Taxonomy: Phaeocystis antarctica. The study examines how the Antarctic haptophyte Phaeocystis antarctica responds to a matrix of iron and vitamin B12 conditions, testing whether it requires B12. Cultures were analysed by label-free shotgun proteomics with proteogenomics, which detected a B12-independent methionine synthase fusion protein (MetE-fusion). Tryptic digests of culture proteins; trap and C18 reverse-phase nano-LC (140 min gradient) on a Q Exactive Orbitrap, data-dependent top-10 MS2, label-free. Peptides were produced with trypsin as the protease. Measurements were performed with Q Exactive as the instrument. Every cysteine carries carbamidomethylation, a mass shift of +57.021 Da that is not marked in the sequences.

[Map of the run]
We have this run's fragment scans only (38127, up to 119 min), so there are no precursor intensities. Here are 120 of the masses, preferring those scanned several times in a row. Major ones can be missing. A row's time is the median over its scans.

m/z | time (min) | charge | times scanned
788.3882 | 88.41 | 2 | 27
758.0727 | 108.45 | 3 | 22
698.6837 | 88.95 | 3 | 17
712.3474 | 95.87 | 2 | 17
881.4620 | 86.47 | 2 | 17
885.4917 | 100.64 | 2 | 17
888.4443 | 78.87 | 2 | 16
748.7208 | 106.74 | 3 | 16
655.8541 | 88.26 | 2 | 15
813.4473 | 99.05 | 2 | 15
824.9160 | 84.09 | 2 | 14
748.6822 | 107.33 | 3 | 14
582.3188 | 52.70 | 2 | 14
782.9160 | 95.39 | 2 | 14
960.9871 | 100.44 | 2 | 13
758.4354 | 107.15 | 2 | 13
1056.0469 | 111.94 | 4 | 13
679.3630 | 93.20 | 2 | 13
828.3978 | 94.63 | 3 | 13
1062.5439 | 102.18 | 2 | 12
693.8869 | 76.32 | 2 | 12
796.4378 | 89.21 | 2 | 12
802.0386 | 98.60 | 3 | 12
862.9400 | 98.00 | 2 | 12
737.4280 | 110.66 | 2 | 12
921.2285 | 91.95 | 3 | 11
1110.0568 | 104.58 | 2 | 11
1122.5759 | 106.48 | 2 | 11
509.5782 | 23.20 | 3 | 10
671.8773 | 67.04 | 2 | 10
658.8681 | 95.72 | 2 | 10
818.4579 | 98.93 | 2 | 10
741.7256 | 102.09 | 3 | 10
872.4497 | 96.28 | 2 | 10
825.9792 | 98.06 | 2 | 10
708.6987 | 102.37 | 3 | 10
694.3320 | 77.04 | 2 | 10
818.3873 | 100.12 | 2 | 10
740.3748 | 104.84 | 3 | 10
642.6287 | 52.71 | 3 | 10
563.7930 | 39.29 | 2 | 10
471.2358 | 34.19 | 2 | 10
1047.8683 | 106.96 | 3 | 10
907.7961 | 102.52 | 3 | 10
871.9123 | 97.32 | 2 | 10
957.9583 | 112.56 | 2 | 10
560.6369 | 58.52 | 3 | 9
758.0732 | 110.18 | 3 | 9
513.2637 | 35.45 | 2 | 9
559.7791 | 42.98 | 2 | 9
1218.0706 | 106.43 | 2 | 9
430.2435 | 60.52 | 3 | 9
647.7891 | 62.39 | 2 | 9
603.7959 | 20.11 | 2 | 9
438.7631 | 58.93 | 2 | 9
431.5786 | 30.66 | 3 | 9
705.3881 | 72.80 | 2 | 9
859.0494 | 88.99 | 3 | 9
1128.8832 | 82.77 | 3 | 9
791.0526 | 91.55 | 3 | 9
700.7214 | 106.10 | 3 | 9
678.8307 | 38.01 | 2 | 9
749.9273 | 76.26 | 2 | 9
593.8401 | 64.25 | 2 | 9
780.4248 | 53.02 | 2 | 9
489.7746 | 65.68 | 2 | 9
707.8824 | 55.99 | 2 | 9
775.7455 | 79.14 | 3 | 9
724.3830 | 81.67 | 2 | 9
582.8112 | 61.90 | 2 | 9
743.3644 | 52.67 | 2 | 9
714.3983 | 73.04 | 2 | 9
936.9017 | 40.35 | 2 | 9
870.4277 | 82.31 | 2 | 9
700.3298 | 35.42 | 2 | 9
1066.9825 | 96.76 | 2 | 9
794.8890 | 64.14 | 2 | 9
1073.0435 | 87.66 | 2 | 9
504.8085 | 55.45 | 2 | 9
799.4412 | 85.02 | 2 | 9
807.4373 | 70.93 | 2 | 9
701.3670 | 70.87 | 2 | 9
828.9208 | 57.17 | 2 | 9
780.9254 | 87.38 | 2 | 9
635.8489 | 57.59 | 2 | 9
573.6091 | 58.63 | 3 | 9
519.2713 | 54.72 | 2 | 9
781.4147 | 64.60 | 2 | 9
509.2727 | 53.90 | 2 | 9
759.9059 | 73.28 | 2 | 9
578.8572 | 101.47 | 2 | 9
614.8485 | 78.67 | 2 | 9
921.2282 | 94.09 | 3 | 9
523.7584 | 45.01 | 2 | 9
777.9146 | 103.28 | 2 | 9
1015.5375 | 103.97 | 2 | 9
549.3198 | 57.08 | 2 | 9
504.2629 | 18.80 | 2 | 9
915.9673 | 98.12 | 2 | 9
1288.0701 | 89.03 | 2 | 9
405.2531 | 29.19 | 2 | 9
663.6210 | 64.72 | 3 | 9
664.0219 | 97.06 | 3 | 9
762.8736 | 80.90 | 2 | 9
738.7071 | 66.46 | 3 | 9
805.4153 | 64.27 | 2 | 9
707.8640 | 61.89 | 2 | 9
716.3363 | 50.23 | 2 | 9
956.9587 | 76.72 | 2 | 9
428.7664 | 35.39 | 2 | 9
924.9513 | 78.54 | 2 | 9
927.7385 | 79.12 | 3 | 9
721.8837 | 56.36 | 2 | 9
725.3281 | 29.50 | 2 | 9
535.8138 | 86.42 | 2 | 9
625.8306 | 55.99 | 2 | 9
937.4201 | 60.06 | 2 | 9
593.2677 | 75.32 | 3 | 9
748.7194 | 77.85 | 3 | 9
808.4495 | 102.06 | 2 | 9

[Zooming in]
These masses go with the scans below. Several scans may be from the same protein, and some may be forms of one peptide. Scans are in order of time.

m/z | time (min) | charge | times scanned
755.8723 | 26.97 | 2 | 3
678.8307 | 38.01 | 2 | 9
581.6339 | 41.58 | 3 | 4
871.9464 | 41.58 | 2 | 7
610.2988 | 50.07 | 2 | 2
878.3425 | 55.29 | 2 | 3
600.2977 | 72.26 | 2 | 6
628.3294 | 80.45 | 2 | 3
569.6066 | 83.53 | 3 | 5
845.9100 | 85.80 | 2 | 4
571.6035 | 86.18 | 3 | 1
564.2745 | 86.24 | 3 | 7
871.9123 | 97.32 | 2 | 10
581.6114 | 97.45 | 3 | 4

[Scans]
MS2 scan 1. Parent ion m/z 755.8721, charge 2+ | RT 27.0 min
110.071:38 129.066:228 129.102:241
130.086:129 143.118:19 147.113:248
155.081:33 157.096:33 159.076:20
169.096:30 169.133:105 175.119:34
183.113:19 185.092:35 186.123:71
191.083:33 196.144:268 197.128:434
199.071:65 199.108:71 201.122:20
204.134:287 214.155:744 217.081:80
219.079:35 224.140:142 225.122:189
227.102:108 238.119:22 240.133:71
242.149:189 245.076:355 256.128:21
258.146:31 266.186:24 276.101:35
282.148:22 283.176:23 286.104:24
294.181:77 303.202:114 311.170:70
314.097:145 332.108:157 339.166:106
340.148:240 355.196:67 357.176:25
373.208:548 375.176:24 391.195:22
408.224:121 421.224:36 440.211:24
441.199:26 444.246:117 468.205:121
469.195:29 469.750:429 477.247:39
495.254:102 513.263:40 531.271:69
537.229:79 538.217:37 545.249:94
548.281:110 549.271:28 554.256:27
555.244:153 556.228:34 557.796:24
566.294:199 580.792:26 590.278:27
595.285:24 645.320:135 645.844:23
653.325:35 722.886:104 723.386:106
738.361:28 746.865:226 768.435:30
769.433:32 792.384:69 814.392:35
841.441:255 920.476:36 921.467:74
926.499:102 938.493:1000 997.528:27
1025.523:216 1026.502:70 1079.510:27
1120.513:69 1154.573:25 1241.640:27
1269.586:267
Peak assignments: y1 = 147.113, y3 = 373.208, y4 = 444.246, y5 = 531.271, y6 = 645.320, y8 = 841.441, y8^2 = 421.224, y9 = 938.493, y9^2 = 469.750, y10 = 1025.523, y10^2 = 513.263, y11 = 1154.573, y12 = 1269.586, b2 = 242.149, b3 = 357.176, y1-18 = 129.102, y1-17 = 130.086, y2-18 = 258.146, y3-18 = 355.196, y9-18 = 920.476, y9-17 = 921.467, b2-18 = 224.140, b2-17 = 225.122, b3-18 = 339.166, b3-17 = 340.148, b4-18 = 468.205, b4-17 = 469.195, b5-18 = 555.244, b5-17 = 556.228, a2 = 214.155, parent-18^2 = 746.865, int. SP-28 = 157.096, int. SA = 159.076, int. AP = 169.096, int. PV-28 = 169.133, int. SP = 185.092, int. PV = 197.128, int. ES-18 = 199.071, int. PE-28 = 199.108, int. ES = 217.081, int. PE = 227.102, int. SAP-18 = 238.119, int. DE = 245.076, int. SAP = 256.128, int. PPV = 294.181, int. PVN = 311.170, int. DES-18 = 314.097, int. DES = 332.108, int. PPVN = 408.224, int. PPVNS = 495.254, int. PPVNSA = 566.294
Possible sequences:
* QIDESPPVNSAPEK (99%)
From: Uncharacterized protein (PANT1444_LOCUS252, A0A7S0DV97)

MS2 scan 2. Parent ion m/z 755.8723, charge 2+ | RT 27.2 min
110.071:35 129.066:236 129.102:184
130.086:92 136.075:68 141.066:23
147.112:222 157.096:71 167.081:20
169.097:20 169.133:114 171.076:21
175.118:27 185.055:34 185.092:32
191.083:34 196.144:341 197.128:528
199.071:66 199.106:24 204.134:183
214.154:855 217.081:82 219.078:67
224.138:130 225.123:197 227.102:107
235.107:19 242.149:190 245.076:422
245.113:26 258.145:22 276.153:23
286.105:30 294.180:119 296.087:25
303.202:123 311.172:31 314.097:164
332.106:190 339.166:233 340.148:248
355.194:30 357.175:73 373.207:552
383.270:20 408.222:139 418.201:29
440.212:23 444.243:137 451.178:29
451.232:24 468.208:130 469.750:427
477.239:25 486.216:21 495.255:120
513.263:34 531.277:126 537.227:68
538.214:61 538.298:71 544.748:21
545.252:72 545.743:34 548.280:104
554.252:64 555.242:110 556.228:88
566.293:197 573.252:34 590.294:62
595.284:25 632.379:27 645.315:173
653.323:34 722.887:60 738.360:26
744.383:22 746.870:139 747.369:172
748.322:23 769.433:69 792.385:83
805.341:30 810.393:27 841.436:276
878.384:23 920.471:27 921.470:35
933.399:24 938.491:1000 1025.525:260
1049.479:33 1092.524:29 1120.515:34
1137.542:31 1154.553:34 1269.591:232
Same precursor as scan 1 and at about the same time. Shared peaks include scan 1's y6, y8, y9, y9^2, y10, y10^2, y11 and y12.
Peak assignments: y1 = 147.112, y2 = 276.153, y3 = 373.207, y4 = 444.243, y5 = 531.277, y6 = 645.315, y7 = 744.383, y8 = 841.436, y9 = 938.491, y9^2 = 469.750, y10 = 1025.525, y10^2 = 513.263, y11 = 1154.553, y12 = 1269.591, b2 = 242.149, b3 = 357.175, b4 = 486.216, b5 = 573.252, y1-18 = 129.102, y1-17 = 130.086, y2-18 = 258.145, y3-18 = 355.194, y9-18 = 920.471, y9-17 = 921.470, y11-17 = 1137.542, b2-18 = 224.138, b2-17 = 225.123, b3-18 = 339.166, b3-17 = 340.148, b4-18 = 468.208, b5-18 = 555.242, b5-17 = 556.228, b10-18 = 1049.479, b11-18 = 1120.515, a2 = 214.154, a5 = 545.252, parent-18^2 = 746.870, parent-17^2 = 747.369, int. SP-28 = 157.096, int. SP-18 = 167.081, int. AP = 169.097, int. PV-28 = 169.133, int. SP = 185.092, int. PV = 197.128, int. ES-18 = 199.071, int. PE-28 = 199.106, int. ES = 217.081, int. PE = 227.102, int. DE = 245.076, int. PPV = 294.180, int. PVN = 311.172, int. DES-18 = 314.097, int. DES = 332.106, int. PPVN = 408.222, int. PPVNS = 495.255, int. PPVNSA = 566.293
Possible sequences:
* QIDESPPVNSAPEK (99%)
From: Uncharacterized protein (PANT1444_LOCUS252, A0A7S0DV97)

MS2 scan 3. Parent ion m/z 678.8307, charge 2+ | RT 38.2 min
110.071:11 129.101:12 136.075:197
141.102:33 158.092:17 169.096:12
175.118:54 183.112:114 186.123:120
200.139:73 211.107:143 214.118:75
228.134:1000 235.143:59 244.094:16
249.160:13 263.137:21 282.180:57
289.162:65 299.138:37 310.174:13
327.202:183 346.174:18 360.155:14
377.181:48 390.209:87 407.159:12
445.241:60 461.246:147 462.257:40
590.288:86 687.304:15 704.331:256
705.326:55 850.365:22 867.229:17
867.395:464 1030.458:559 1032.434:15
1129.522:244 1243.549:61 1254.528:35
Peak assignments: y1 = 175.118, y3 = 289.162, y4 = 390.209, y5 = 461.246, y6 = 590.288, y7 = 704.331, y8 = 867.395, y9 = 1030.458, y10 = 1129.522, b2 = 228.134, b3 = 327.202, y1-17 = 158.092, y7-17 = 687.304, y8-17 = 850.365, b2-17 = 211.107, b3-17 = 310.174, a2 = 200.139, int. NV-28 = 186.123, int. NV = 214.118, int. VY-28 = 235.143, int. NE = 244.094, int. VY = 263.137, int. NVY = 377.181, int. YNE = 407.159, imm Y = 136.075
Possible sequences:
* INVYYNEATGGR (99%)
From: Tubulin beta chain (PANT1444_LOCUS3371, A0A7S0E3J5)

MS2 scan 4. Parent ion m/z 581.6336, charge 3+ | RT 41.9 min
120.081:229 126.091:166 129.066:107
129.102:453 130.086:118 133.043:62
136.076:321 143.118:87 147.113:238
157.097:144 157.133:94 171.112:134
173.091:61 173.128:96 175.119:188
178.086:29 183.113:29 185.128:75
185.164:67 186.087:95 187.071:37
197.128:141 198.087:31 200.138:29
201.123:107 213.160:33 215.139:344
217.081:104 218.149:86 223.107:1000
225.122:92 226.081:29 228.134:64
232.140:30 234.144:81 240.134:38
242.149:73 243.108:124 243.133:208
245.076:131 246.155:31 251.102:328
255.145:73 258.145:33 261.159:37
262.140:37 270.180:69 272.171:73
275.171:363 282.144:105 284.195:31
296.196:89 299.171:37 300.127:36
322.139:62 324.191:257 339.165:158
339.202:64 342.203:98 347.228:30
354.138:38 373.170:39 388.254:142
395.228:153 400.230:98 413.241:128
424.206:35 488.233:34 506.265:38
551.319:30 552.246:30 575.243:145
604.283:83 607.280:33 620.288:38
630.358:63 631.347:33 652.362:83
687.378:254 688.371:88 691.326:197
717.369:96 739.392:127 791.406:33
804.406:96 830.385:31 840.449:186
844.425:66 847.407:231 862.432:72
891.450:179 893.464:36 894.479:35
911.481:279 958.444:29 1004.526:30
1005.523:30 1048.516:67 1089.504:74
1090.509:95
Peak assignments: y1 = 147.113, y2 = 218.149, y3 = 275.171, y4 = 388.254, y6 = 630.358, y7 = 687.378, y8 = 847.407, y8^2 = 424.206, y9^2 = 488.233, y11 = 1089.504, b2 = 243.133, b3 = 342.203, b4 = 413.241, y1-18 = 129.102, y1-17 = 130.086, y2-18 = 200.138, y2-17 = 201.123, y3-17 = 258.145, y8-17 = 830.385, y9-17 = 958.444, b2-18 = 225.122, b3-18 = 324.191, b4-18 = 395.228, a2 = 215.139, int. IGA = 242.149, int. QGG = 243.108, int. LVA = 284.195, int. IQG = 299.171, imm C(cam) = 133.043, y11 iso1 = 1090.509
Possible sequences:
* ELVAIQGGQCGNQIGAK (99%)
From: Tubulin beta chain (PANT1444_LOCUS3371, A0A7S0E3J5)
Further peaks fit a co-eluting peptide: GVLSIADTEQK, charge 2, m/z 580.81; its peaks: b2 = 157.097, b3 = 270.180, y5 = 620.288, y6 = 691.326, y7 = 804.406, y9 = 1004.526

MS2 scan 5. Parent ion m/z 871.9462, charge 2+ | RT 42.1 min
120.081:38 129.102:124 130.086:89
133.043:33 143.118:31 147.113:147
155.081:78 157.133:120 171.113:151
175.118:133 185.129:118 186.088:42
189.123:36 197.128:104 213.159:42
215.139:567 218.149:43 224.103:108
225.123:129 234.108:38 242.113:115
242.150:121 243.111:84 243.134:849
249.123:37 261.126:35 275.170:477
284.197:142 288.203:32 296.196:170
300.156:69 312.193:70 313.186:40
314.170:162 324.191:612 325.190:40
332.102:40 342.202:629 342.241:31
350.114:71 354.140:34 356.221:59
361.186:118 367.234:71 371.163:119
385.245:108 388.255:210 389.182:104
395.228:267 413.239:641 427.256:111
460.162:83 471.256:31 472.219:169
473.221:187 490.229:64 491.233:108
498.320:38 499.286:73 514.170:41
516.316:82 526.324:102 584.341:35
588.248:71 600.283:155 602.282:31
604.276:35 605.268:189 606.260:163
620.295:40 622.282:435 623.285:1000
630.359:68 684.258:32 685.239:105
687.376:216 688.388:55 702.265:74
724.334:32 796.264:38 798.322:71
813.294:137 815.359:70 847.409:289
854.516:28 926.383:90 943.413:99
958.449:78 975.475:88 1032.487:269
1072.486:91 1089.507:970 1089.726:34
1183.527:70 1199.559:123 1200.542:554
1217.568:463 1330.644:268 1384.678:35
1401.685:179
The same neutral mass as scan 4, at another charge and at about the same time. The peaks in common include scan 4's y1, y2, y3, y4, y6, y7, y8 and y11.
Peak assignments: y1 = 147.113, y2 = 218.149, y3 = 275.170, y4 = 388.255, y5 = 516.316, y6 = 630.359, y7 = 687.376, y8 = 847.409, y9 = 975.475, y10 = 1032.487, y11 = 1089.507, y12 = 1217.568, y13 = 1330.644, y14 = 1401.685, b2 = 243.134, b3 = 342.202, b4 = 413.239, b5 = 526.324, y1-18 = 129.102, y1-17 = 130.086, y5-17 = 499.286, y9-17 = 958.449, y11-17 = 1072.486, y12-17 = 1200.542, y14-17 = 1384.678, b2-18 = 225.123, b3-18 = 324.191, b4-18 = 395.228, a2 = 215.139, a4 = 385.245, int. VA-28 = 143.118, int. AI-28 = 157.133, int. VA = 171.113, int. AI = 185.129, int. QG = 186.088, int. LV = 213.159, int. IQ = 242.150, int. LVA = 284.197, int. AIQ = 313.186, int. CGN = 332.102, int. QCGN = 460.162, imm C(cam) = 133.043
Possible sequences:
* ELVAIQGGQCGNQIGAK (99%)
From: Tubulin beta chain (PANT1444_LOCUS3371, A0A7S0E3J5)

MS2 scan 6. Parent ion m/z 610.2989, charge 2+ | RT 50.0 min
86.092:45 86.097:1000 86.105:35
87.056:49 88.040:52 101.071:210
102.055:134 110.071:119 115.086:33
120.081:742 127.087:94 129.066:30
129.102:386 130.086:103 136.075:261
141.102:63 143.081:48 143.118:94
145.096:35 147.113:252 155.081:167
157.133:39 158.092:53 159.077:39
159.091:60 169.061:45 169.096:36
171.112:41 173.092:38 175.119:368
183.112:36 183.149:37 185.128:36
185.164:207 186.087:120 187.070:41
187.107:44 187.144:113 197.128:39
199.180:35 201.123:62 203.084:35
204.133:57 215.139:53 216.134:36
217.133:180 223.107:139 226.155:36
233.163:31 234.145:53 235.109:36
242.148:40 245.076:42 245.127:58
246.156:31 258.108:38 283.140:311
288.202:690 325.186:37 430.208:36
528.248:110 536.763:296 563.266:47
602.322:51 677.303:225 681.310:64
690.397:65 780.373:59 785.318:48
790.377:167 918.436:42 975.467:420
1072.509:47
Peak assignments: y1 = 175.119, y2 = 288.202, y4 = 563.266, y5 = 677.303, y6 = 790.377, y7 = 918.436, y8 = 975.467, y9 = 1072.509, y9^2 = 536.763, b2 = 245.127, b4 = 430.208, y1-17 = 158.092, y9-17^2 = 528.248, a2 = 217.133, int. PG-28 = 127.087, int. PG = 155.081, int. GQ = 186.087, int. QL = 242.148, int. PGQ = 283.140, imm L/I = 86.097, imm N = 87.056, imm D = 88.040, imm Q = 101.071, imm F = 120.081
Possible sequences:
* FPGQLNCDLR (99%)
From: Tubulin beta chain (PANT1444_LOCUS3371, A0A7S0E3J5)

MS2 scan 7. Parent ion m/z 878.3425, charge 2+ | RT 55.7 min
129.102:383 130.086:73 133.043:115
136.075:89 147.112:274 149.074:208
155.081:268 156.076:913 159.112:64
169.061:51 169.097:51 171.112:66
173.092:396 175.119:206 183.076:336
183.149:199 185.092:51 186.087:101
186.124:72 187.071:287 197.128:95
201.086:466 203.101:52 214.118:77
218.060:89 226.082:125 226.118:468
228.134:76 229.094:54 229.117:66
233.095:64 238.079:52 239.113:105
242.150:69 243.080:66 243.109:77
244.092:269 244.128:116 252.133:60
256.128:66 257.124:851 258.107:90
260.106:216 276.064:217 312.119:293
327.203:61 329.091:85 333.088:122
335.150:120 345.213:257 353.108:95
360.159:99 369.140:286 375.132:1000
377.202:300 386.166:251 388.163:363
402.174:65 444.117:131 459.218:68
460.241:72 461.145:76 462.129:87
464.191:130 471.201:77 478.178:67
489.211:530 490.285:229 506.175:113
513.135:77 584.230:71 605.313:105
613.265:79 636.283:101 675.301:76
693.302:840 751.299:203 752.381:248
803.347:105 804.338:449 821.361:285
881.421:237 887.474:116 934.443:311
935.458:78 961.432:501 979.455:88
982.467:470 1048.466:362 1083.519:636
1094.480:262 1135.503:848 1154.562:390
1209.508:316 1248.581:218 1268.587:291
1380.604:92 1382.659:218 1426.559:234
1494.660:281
Peak assignments: y1 = 156.076, y2 = 257.124, y3 = 388.163, y4 = 489.211, y5 = 636.283, y6 = 693.302, y7 = 821.361, y8 = 934.443, y9 = 1094.480, y10 = 1209.508, y12 = 1426.559, b2 = 201.086, y2-18 = 239.113, y4-18 = 471.201, y6-18 = 675.301, y7-18 = 803.347, y7-17 = 804.338, y7-18^2 = 402.174, y8-17^2 = 459.218, b2-18 = 183.076, b3-18 = 312.119, b4-18 = 369.140, a2 = 173.092, int. AEG = 258.107, int. GCD = 333.088, int. EGCD = 462.129, imm C(cam) = 133.043
Possible sequences:
* EAEGCDCLQGFTMTH (99%)
From: Tubulin beta chain (PANT1444_LOCUS3371, A0A7S0E3J5)

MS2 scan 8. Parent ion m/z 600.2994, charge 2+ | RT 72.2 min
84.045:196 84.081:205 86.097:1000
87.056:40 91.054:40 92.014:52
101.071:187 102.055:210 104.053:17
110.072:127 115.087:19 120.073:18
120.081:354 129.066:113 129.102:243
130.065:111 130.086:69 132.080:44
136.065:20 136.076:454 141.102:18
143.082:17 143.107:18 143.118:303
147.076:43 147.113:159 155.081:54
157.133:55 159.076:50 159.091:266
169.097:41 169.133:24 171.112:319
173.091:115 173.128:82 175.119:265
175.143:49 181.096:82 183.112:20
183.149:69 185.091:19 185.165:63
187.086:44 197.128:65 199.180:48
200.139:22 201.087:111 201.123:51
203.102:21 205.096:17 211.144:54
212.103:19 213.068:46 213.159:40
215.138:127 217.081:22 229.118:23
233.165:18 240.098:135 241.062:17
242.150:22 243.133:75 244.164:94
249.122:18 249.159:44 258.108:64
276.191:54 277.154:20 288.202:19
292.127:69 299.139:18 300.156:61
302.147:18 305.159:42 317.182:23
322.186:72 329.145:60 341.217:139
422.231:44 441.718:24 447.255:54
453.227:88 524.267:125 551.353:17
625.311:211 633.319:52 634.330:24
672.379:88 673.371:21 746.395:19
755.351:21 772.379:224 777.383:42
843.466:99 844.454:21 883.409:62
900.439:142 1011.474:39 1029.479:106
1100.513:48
Peak assignments: y1 = 175.119, y2 = 322.186, y3 = 453.227, y4 = 524.267, y5 = 625.311, y6 = 772.379, y7 = 900.439, y8 = 1029.479, y9 = 1100.513, b2 = 171.112, b3 = 300.156, y2-17 = 305.159, y6-17 = 755.351, y7-17 = 883.409, y7-18^2 = 441.718, y8-18 = 1011.474, a2 = 143.118, int. AEQ = 329.145, imm E-18 = 84.045, imm Q = 101.071, imm E = 102.055, imm M = 104.053, imm F = 120.081
Possible sequences:
* VAEQFTAMFR (99%)
From: Tubulin beta chain (PANT1444_LOCUS3371, A0A7S0E3J5)

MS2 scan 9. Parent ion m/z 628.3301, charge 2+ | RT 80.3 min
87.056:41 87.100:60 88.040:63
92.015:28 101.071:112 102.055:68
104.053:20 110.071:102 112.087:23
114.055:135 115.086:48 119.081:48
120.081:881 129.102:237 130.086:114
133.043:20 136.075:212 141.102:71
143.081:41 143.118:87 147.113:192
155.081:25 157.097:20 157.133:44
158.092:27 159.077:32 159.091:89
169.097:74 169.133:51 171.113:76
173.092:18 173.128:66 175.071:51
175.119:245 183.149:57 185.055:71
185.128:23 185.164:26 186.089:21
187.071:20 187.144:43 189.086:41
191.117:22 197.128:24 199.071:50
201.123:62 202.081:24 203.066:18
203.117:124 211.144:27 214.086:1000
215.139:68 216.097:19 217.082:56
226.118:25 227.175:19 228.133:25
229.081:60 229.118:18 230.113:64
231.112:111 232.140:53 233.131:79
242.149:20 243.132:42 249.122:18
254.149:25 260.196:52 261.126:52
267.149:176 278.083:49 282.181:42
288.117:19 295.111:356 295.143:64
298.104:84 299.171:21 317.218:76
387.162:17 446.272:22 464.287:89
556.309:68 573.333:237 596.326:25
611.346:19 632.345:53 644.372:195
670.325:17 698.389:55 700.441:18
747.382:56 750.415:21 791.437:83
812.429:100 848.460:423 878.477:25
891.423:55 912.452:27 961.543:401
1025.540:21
Peak assignments: y1 = 175.119, y5 = 573.333, y6 = 644.372, y7 = 791.437, y8 = 848.460, y9 = 961.543, b2 = 295.111, y1-17 = 158.092, y5-17 = 556.309, b2-64 = 231.112, parent-64^2 = 596.326, int. APL = 282.181, imm M = 104.053, imm R-17 = 112.087, imm F = 120.081
Possible sequences:
* FM(+15.99)IGFAPLTSR (99%)
From: Tubulin beta chain (PANT1444_LOCUS3371, A0A7S0E3J5)

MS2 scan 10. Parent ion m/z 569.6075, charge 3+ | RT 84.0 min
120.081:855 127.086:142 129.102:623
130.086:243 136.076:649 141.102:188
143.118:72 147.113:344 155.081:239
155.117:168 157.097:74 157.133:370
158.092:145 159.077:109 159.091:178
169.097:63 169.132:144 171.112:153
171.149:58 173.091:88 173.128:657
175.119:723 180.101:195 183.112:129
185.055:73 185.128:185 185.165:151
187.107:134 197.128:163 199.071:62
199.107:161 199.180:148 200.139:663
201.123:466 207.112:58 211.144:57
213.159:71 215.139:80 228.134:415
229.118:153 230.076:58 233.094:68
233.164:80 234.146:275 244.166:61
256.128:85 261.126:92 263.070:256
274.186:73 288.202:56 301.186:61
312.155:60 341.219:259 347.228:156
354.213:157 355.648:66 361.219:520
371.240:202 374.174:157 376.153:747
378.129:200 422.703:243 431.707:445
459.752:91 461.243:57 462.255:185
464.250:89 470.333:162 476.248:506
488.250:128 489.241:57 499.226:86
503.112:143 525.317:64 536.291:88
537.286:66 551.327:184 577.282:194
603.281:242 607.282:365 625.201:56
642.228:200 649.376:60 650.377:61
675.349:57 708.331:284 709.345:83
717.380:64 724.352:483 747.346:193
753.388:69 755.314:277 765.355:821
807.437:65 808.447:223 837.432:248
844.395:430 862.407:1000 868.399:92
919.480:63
Peak assignments: y1 = 175.119, y2 = 274.186, y3 = 361.219, y4 = 476.248, y5 = 607.282, y6 = 708.331, y7 = 765.355, y8 = 862.407, y8^2 = 431.707, b2 = 228.134, b3 = 341.219, b4 = 488.250, b5 = 603.281, y1-17 = 158.092, y7-18 = 747.346, y7-18^2 = 374.174, y8-18 = 844.395, y8-18^2 = 422.703, a2 = 200.139, int. PGT = 256.128, int. LM(+15.99)D = 376.153, int. ILM(+15.99)D = 489.241
Possible sequences:
* NILM(+15.99)DLEPGTMDSVR (99%)
From: Tubulin beta chain (PANT1444_LOCUS3371, A0A7S0E3J5)
Further peaks fit a co-eluting peptide: DNGM(+15.99)HALIIFDDLSK, charge 3, m/z 568.95; its peaks: y1 = 147.113, b2 = 230.076, y2 = 234.146, y3 = 347.228, y4 = 462.255, y5 = 577.282, b6 = 642.228, y6 = 724.352, b7 = 755.314, y7 = 837.432, b8 = 868.399

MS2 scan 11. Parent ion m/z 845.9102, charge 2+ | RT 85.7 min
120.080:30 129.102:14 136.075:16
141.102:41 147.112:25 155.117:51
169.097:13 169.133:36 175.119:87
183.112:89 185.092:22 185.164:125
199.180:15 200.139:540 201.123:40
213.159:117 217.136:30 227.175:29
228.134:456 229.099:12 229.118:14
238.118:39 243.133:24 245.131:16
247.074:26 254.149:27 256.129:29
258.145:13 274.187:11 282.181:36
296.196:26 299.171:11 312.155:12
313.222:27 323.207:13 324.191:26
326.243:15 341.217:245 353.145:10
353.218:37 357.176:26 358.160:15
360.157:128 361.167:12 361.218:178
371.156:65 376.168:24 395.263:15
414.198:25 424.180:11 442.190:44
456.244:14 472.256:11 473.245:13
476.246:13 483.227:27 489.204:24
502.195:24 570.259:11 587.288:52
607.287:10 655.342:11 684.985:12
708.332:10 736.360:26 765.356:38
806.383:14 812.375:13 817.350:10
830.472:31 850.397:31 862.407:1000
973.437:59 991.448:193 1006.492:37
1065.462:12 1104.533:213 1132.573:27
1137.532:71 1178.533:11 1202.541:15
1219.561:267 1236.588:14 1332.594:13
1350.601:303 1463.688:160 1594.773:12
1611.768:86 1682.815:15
Compared with scan 10, this peptide measures about 15.99 Da lighter. The peaks in common include scan 10's y1, y2, y3, y4, y5, y6, y7 and y8. Shifted by that mass: that scan's b4 to 472.256, b5 to 587.288.
Peak assignments: y1 = 175.119, y2 = 274.187, y3 = 361.218, y4 = 476.246, y5 = 607.287, y6 = 708.332, y7 = 765.356, y8 = 862.407, y9 = 991.448, y10 = 1104.533, y11 = 1219.561, y12 = 1350.601, y13 = 1463.688, b2 = 228.134, b3 = 341.217, b4 = 472.256, b5 = 587.288, y9-18 = 973.437, y11-17 = 1202.541, y12-18 = 1332.594, b3-18 = 323.207, b3-17 = 324.191, b5-17 = 570.259, a2 = 200.139, a3 = 313.222, int. IL-28 = 199.180, int. DL-28 = 201.123, int. LM-28 = 217.136, int. IL = 227.175, int. DL = 229.118, int. PGT-18 = 238.118, int. LE = 243.133, int. LM = 245.131, int. MD = 247.074, int. PGT = 256.129, int. DLE = 358.160, int. LMD = 360.157, int. ILMD = 473.245, int. PGTMD = 502.195
Possible sequences:
* NILMDLEPGTMDSVR (99%)
From: Tubulin beta chain (PANT1444_LOCUS3371, A0A7S0E3J5)
Further peaks fit a co-eluting peptide: VIISAPSADAPMFVMGVNHTSYTK, charge 3, m/z 846.09; its peaks: y1 = 147.112, b2 = 213.159, b3 = 326.243, y6 = 736.360, y9 = 1006.492, y10 = 1137.532, y14 = 1611.768

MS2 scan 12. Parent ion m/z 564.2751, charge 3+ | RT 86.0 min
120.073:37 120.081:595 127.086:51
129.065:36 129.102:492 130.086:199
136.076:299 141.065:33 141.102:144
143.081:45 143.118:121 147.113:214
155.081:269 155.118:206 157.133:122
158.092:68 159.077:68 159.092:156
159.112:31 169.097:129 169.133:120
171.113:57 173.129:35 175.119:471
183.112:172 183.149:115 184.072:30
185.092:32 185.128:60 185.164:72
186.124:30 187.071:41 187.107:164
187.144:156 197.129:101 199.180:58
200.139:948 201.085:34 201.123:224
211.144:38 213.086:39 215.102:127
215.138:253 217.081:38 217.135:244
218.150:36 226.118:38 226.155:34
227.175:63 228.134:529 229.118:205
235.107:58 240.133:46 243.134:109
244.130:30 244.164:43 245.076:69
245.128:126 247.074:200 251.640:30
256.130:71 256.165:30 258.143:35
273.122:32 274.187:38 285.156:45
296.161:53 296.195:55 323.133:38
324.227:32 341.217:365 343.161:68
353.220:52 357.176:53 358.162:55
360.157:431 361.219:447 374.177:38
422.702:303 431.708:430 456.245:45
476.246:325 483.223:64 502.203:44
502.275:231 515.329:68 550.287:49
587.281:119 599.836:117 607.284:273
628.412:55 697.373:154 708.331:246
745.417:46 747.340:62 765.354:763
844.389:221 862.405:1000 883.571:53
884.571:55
Same neutral mass as scan 11, at another charge and at about the same time. Shared peaks include that scan's y1, y2, y3, y4, y5, y6, y7 and y8.
Peak assignments: y1 = 175.119, y2 = 274.187, y3 = 361.219, y4 = 476.246, y5 = 607.284, y6 = 708.331, y7 = 765.354, y8 = 862.405, y8^2 = 431.708, b2 = 228.134, b3 = 341.217, b5 = 587.281, y1-17 = 158.092, y7-18 = 747.340, y7-18^2 = 374.177, y8-18 = 844.389, y8-18^2 = 422.702, a2 = 200.139, int. PG-28 = 127.086, int. GT-18 = 141.065, int. PG = 155.081, int. GT = 159.077, int. SV-28 = 159.112, int. SV-18 = 169.097, int. SV = 187.107, int. IL-28 = 199.180, int. DL-28 = 201.123, int. LE-28 = 215.138, int. IL = 227.175, int. DL = 229.118, int. LE = 243.134, int. MD = 247.074, int. PGT = 256.130, int. DLE = 358.162, int. LMD = 360.157
Possible sequences:
* NILMDLEPGTMDSVR (99%)
From: Tubulin beta chain (PANT1444_LOCUS3371, A0A7S0E3J5)

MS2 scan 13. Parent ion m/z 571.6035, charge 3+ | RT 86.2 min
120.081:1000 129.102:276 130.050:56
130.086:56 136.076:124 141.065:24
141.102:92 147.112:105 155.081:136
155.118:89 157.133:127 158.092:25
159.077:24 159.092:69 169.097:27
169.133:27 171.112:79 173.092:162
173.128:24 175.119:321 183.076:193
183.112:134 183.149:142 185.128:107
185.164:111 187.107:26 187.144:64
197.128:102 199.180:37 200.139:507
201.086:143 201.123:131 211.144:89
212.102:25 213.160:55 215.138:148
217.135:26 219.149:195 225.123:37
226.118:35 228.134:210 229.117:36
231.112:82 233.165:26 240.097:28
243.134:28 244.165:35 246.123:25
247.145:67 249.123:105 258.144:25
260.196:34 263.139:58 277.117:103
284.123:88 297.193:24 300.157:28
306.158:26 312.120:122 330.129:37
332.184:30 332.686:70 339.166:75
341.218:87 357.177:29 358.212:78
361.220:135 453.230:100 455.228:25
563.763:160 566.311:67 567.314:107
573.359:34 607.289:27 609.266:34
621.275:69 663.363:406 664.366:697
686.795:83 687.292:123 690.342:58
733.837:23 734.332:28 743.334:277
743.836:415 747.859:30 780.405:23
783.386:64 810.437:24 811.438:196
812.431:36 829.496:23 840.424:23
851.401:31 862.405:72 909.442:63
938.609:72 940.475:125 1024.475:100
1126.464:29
Relative to scan 11, the neutral mass is about 21.98 Da heavier. Shared peaks include that scan's b2, b3, y1, y3, y5 and y8.
Peak assignments: y1 = 175.119, y3 = 361.220, y5 = 607.289, y8 = 862.405, y10^2 = 563.763, y11^2 = 621.275, y12^2 = 686.795, y13^2 = 743.334, b2 = 228.134, b3 = 341.218, b7 = 851.401, y1-17 = 158.092, y13-18^2 = 734.332, b4-17 = 455.228, a2 = 200.139, y12^2 iso1 = 687.292, y13^2 iso1 = 743.836
Possible sequences:
* NILMDLEPGTMDSVR with a sodium ion in place of a proton (+21.982 Da); the site is not settled (90%)
From: Tubulin beta chain (PANT1444_LOCUS3371, A0A7S0E3J5)

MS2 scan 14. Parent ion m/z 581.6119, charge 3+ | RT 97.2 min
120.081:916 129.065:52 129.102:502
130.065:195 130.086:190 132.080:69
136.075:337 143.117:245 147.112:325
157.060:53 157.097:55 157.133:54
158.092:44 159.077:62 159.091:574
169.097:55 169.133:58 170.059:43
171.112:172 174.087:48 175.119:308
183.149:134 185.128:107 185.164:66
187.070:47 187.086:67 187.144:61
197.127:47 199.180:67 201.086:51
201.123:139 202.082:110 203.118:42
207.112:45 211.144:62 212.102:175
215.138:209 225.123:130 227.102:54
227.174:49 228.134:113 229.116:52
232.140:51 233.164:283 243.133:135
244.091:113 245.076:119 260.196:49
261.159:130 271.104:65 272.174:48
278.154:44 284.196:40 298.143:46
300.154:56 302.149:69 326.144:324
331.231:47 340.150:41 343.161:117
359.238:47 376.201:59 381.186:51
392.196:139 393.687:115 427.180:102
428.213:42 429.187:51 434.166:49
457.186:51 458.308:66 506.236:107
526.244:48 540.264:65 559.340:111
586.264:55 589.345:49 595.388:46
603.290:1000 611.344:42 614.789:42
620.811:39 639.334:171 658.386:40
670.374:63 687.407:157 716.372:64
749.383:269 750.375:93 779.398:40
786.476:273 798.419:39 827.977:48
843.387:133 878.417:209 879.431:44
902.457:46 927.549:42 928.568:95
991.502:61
Peak assignments: y1 = 147.112, y2 = 278.154, y3 = 392.196, y4 = 506.236, y5 = 603.290, y5^2 = 302.149, y6 = 716.372, y7 = 902.457, b2 = 202.082, y1-18 = 129.102, y1-17 = 130.086, y5-17 = 586.264, b3-18 = 271.104, b4-18 = 434.166, a2 = 174.087, int. PNN = 326.144, int. PNNM = 457.186, imm F = 120.081, imm Y = 136.075, imm W = 159.091
Possible sequences:
* NSSYFIEWIPNNMK (99%)
From: Tubulin beta chain (PANT1444_LOCUS3371, A0A7S0E3J5)

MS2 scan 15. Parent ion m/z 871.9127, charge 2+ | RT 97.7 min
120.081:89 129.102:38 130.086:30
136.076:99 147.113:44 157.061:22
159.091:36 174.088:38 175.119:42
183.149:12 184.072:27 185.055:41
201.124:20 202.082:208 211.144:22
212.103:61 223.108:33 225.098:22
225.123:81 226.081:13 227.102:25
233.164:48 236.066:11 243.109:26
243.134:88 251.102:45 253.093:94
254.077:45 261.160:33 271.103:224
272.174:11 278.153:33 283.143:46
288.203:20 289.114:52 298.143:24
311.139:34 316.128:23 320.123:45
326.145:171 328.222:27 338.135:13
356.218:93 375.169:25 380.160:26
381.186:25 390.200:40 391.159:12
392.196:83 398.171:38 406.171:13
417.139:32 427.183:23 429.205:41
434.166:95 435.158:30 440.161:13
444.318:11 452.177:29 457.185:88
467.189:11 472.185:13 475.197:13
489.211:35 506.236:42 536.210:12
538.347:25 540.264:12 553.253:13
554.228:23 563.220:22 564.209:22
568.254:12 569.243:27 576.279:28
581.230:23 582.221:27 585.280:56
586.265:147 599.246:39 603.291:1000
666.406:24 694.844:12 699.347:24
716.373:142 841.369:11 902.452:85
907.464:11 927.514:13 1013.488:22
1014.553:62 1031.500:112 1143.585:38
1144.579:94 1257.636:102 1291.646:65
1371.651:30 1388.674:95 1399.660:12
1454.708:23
The same neutral mass as scan 14, in a different charge state and at about the same time. The peaks in common include that scan's b2, y1, y2, y3, y4, y5, y6 and y7.
Peak assignments: y1 = 147.113, y2 = 278.153, y3 = 392.196, y4 = 506.236, y5 = 603.291, y6 = 716.373, y7 = 902.452, y8 = 1031.500, y9 = 1144.579, y10 = 1291.646, y11 = 1454.708, b2 = 202.082, b3 = 289.114, b4 = 452.177, b5 = 599.246, b7 = 841.369, y1-18 = 129.102, y1-17 = 130.086, y3-17 = 375.169, y4-17 = 489.211, y5-17 = 586.265, y6-17 = 699.347, y8-18 = 1013.488, b2-18 = 184.072, b2-17 = 185.055, b3-18 = 271.103, b4-18 = 434.166, b5-18 = 581.230, b5-17 = 582.221, a2 = 174.088, int. IP-28 = 183.149, int. IP = 211.144, int. PN = 212.103, int. SY-28 = 223.108, int. IE-18 = 225.123, int. FI-28 = 233.164, int. IE = 243.134, int. SY = 251.102, int. FI = 261.160, int. YF-28 = 283.143, int. YF = 311.139, int. EW = 316.128, int. SSY-18 = 320.123, int. PNN = 326.145, int. SSY = 338.135, int. SYF-18 = 380.160, int. FIE = 390.200, int. SYF = 398.171, int. PNNM = 457.185, int. FIEW = 576.279, imm F = 120.081, imm Y = 136.076, imm W = 159.091
Possible sequences:
* NSSYFIEWIPNNMK (99%)
From: Tubulin beta chain (PANT1444_LOCUS3371, A0A7S0E3J5)

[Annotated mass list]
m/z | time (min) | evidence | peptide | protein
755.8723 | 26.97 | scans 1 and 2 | QIDESPPVNSAPEK | Uncharacterized protein (A0A7S0DV97)
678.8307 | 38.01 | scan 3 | INVYYNEATGGR | Tubulin beta chain (A0A7S0E3J5)
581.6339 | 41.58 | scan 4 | ELVAIQGGQCGNQIGAK | Tubulin beta chain (A0A7S0E3J5)
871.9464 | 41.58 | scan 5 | ELVAIQGGQCGNQIGAK | Tubulin beta chain (A0A7S0E3J5)
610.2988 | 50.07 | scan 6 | FPGQLNCDLR | Tubulin beta chain (A0A7S0E3J5)
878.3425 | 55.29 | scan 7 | EAEGCDCLQGFTMTH | Tubulin beta chain (A0A7S0E3J5)
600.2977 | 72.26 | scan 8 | VAEQFTAMFR | Tubulin beta chain (A0A7S0E3J5)
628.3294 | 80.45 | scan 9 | FM(+15.99)IGFAPLTSR | Tubulin beta chain (A0A7S0E3J5)
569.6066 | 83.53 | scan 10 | NILM(+15.99)DLEPGTMDSVR | Tubulin beta chain (A0A7S0E3J5)
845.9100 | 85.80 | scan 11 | NILMDLEPGTMDSVR | Tubulin beta chain (A0A7S0E3J5)
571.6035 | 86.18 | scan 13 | NILMDLEPGTMDSVR with a sodium ion in place of a proton (+21.982 Da); the site is not settled | Tubulin beta chain (A0A7S0E3J5)
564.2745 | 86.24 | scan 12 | NILMDLEPGTMDSVR | Tubulin beta chain (A0A7S0E3J5)
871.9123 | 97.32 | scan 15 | NSSYFIEWIPNNMK | Tubulin beta chain (A0A7S0E3J5)
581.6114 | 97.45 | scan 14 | NSSYFIEWIPNNMK | Tubulin beta chain (A0A7S0E3J5)

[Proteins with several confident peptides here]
- Scans 3, 4, 5, 6, 7, 8, 9, 10, 11, 12, 13, 14 and 15: 8 peptides of Tubulin beta chain (PANT1444_LOCUS3371, A0A7S0E3J5). These scans cover residues 3-19, 47-58, 63-77, 123-137, 242-251, 266-276, 337-350 and 381-390 of its 444 residues.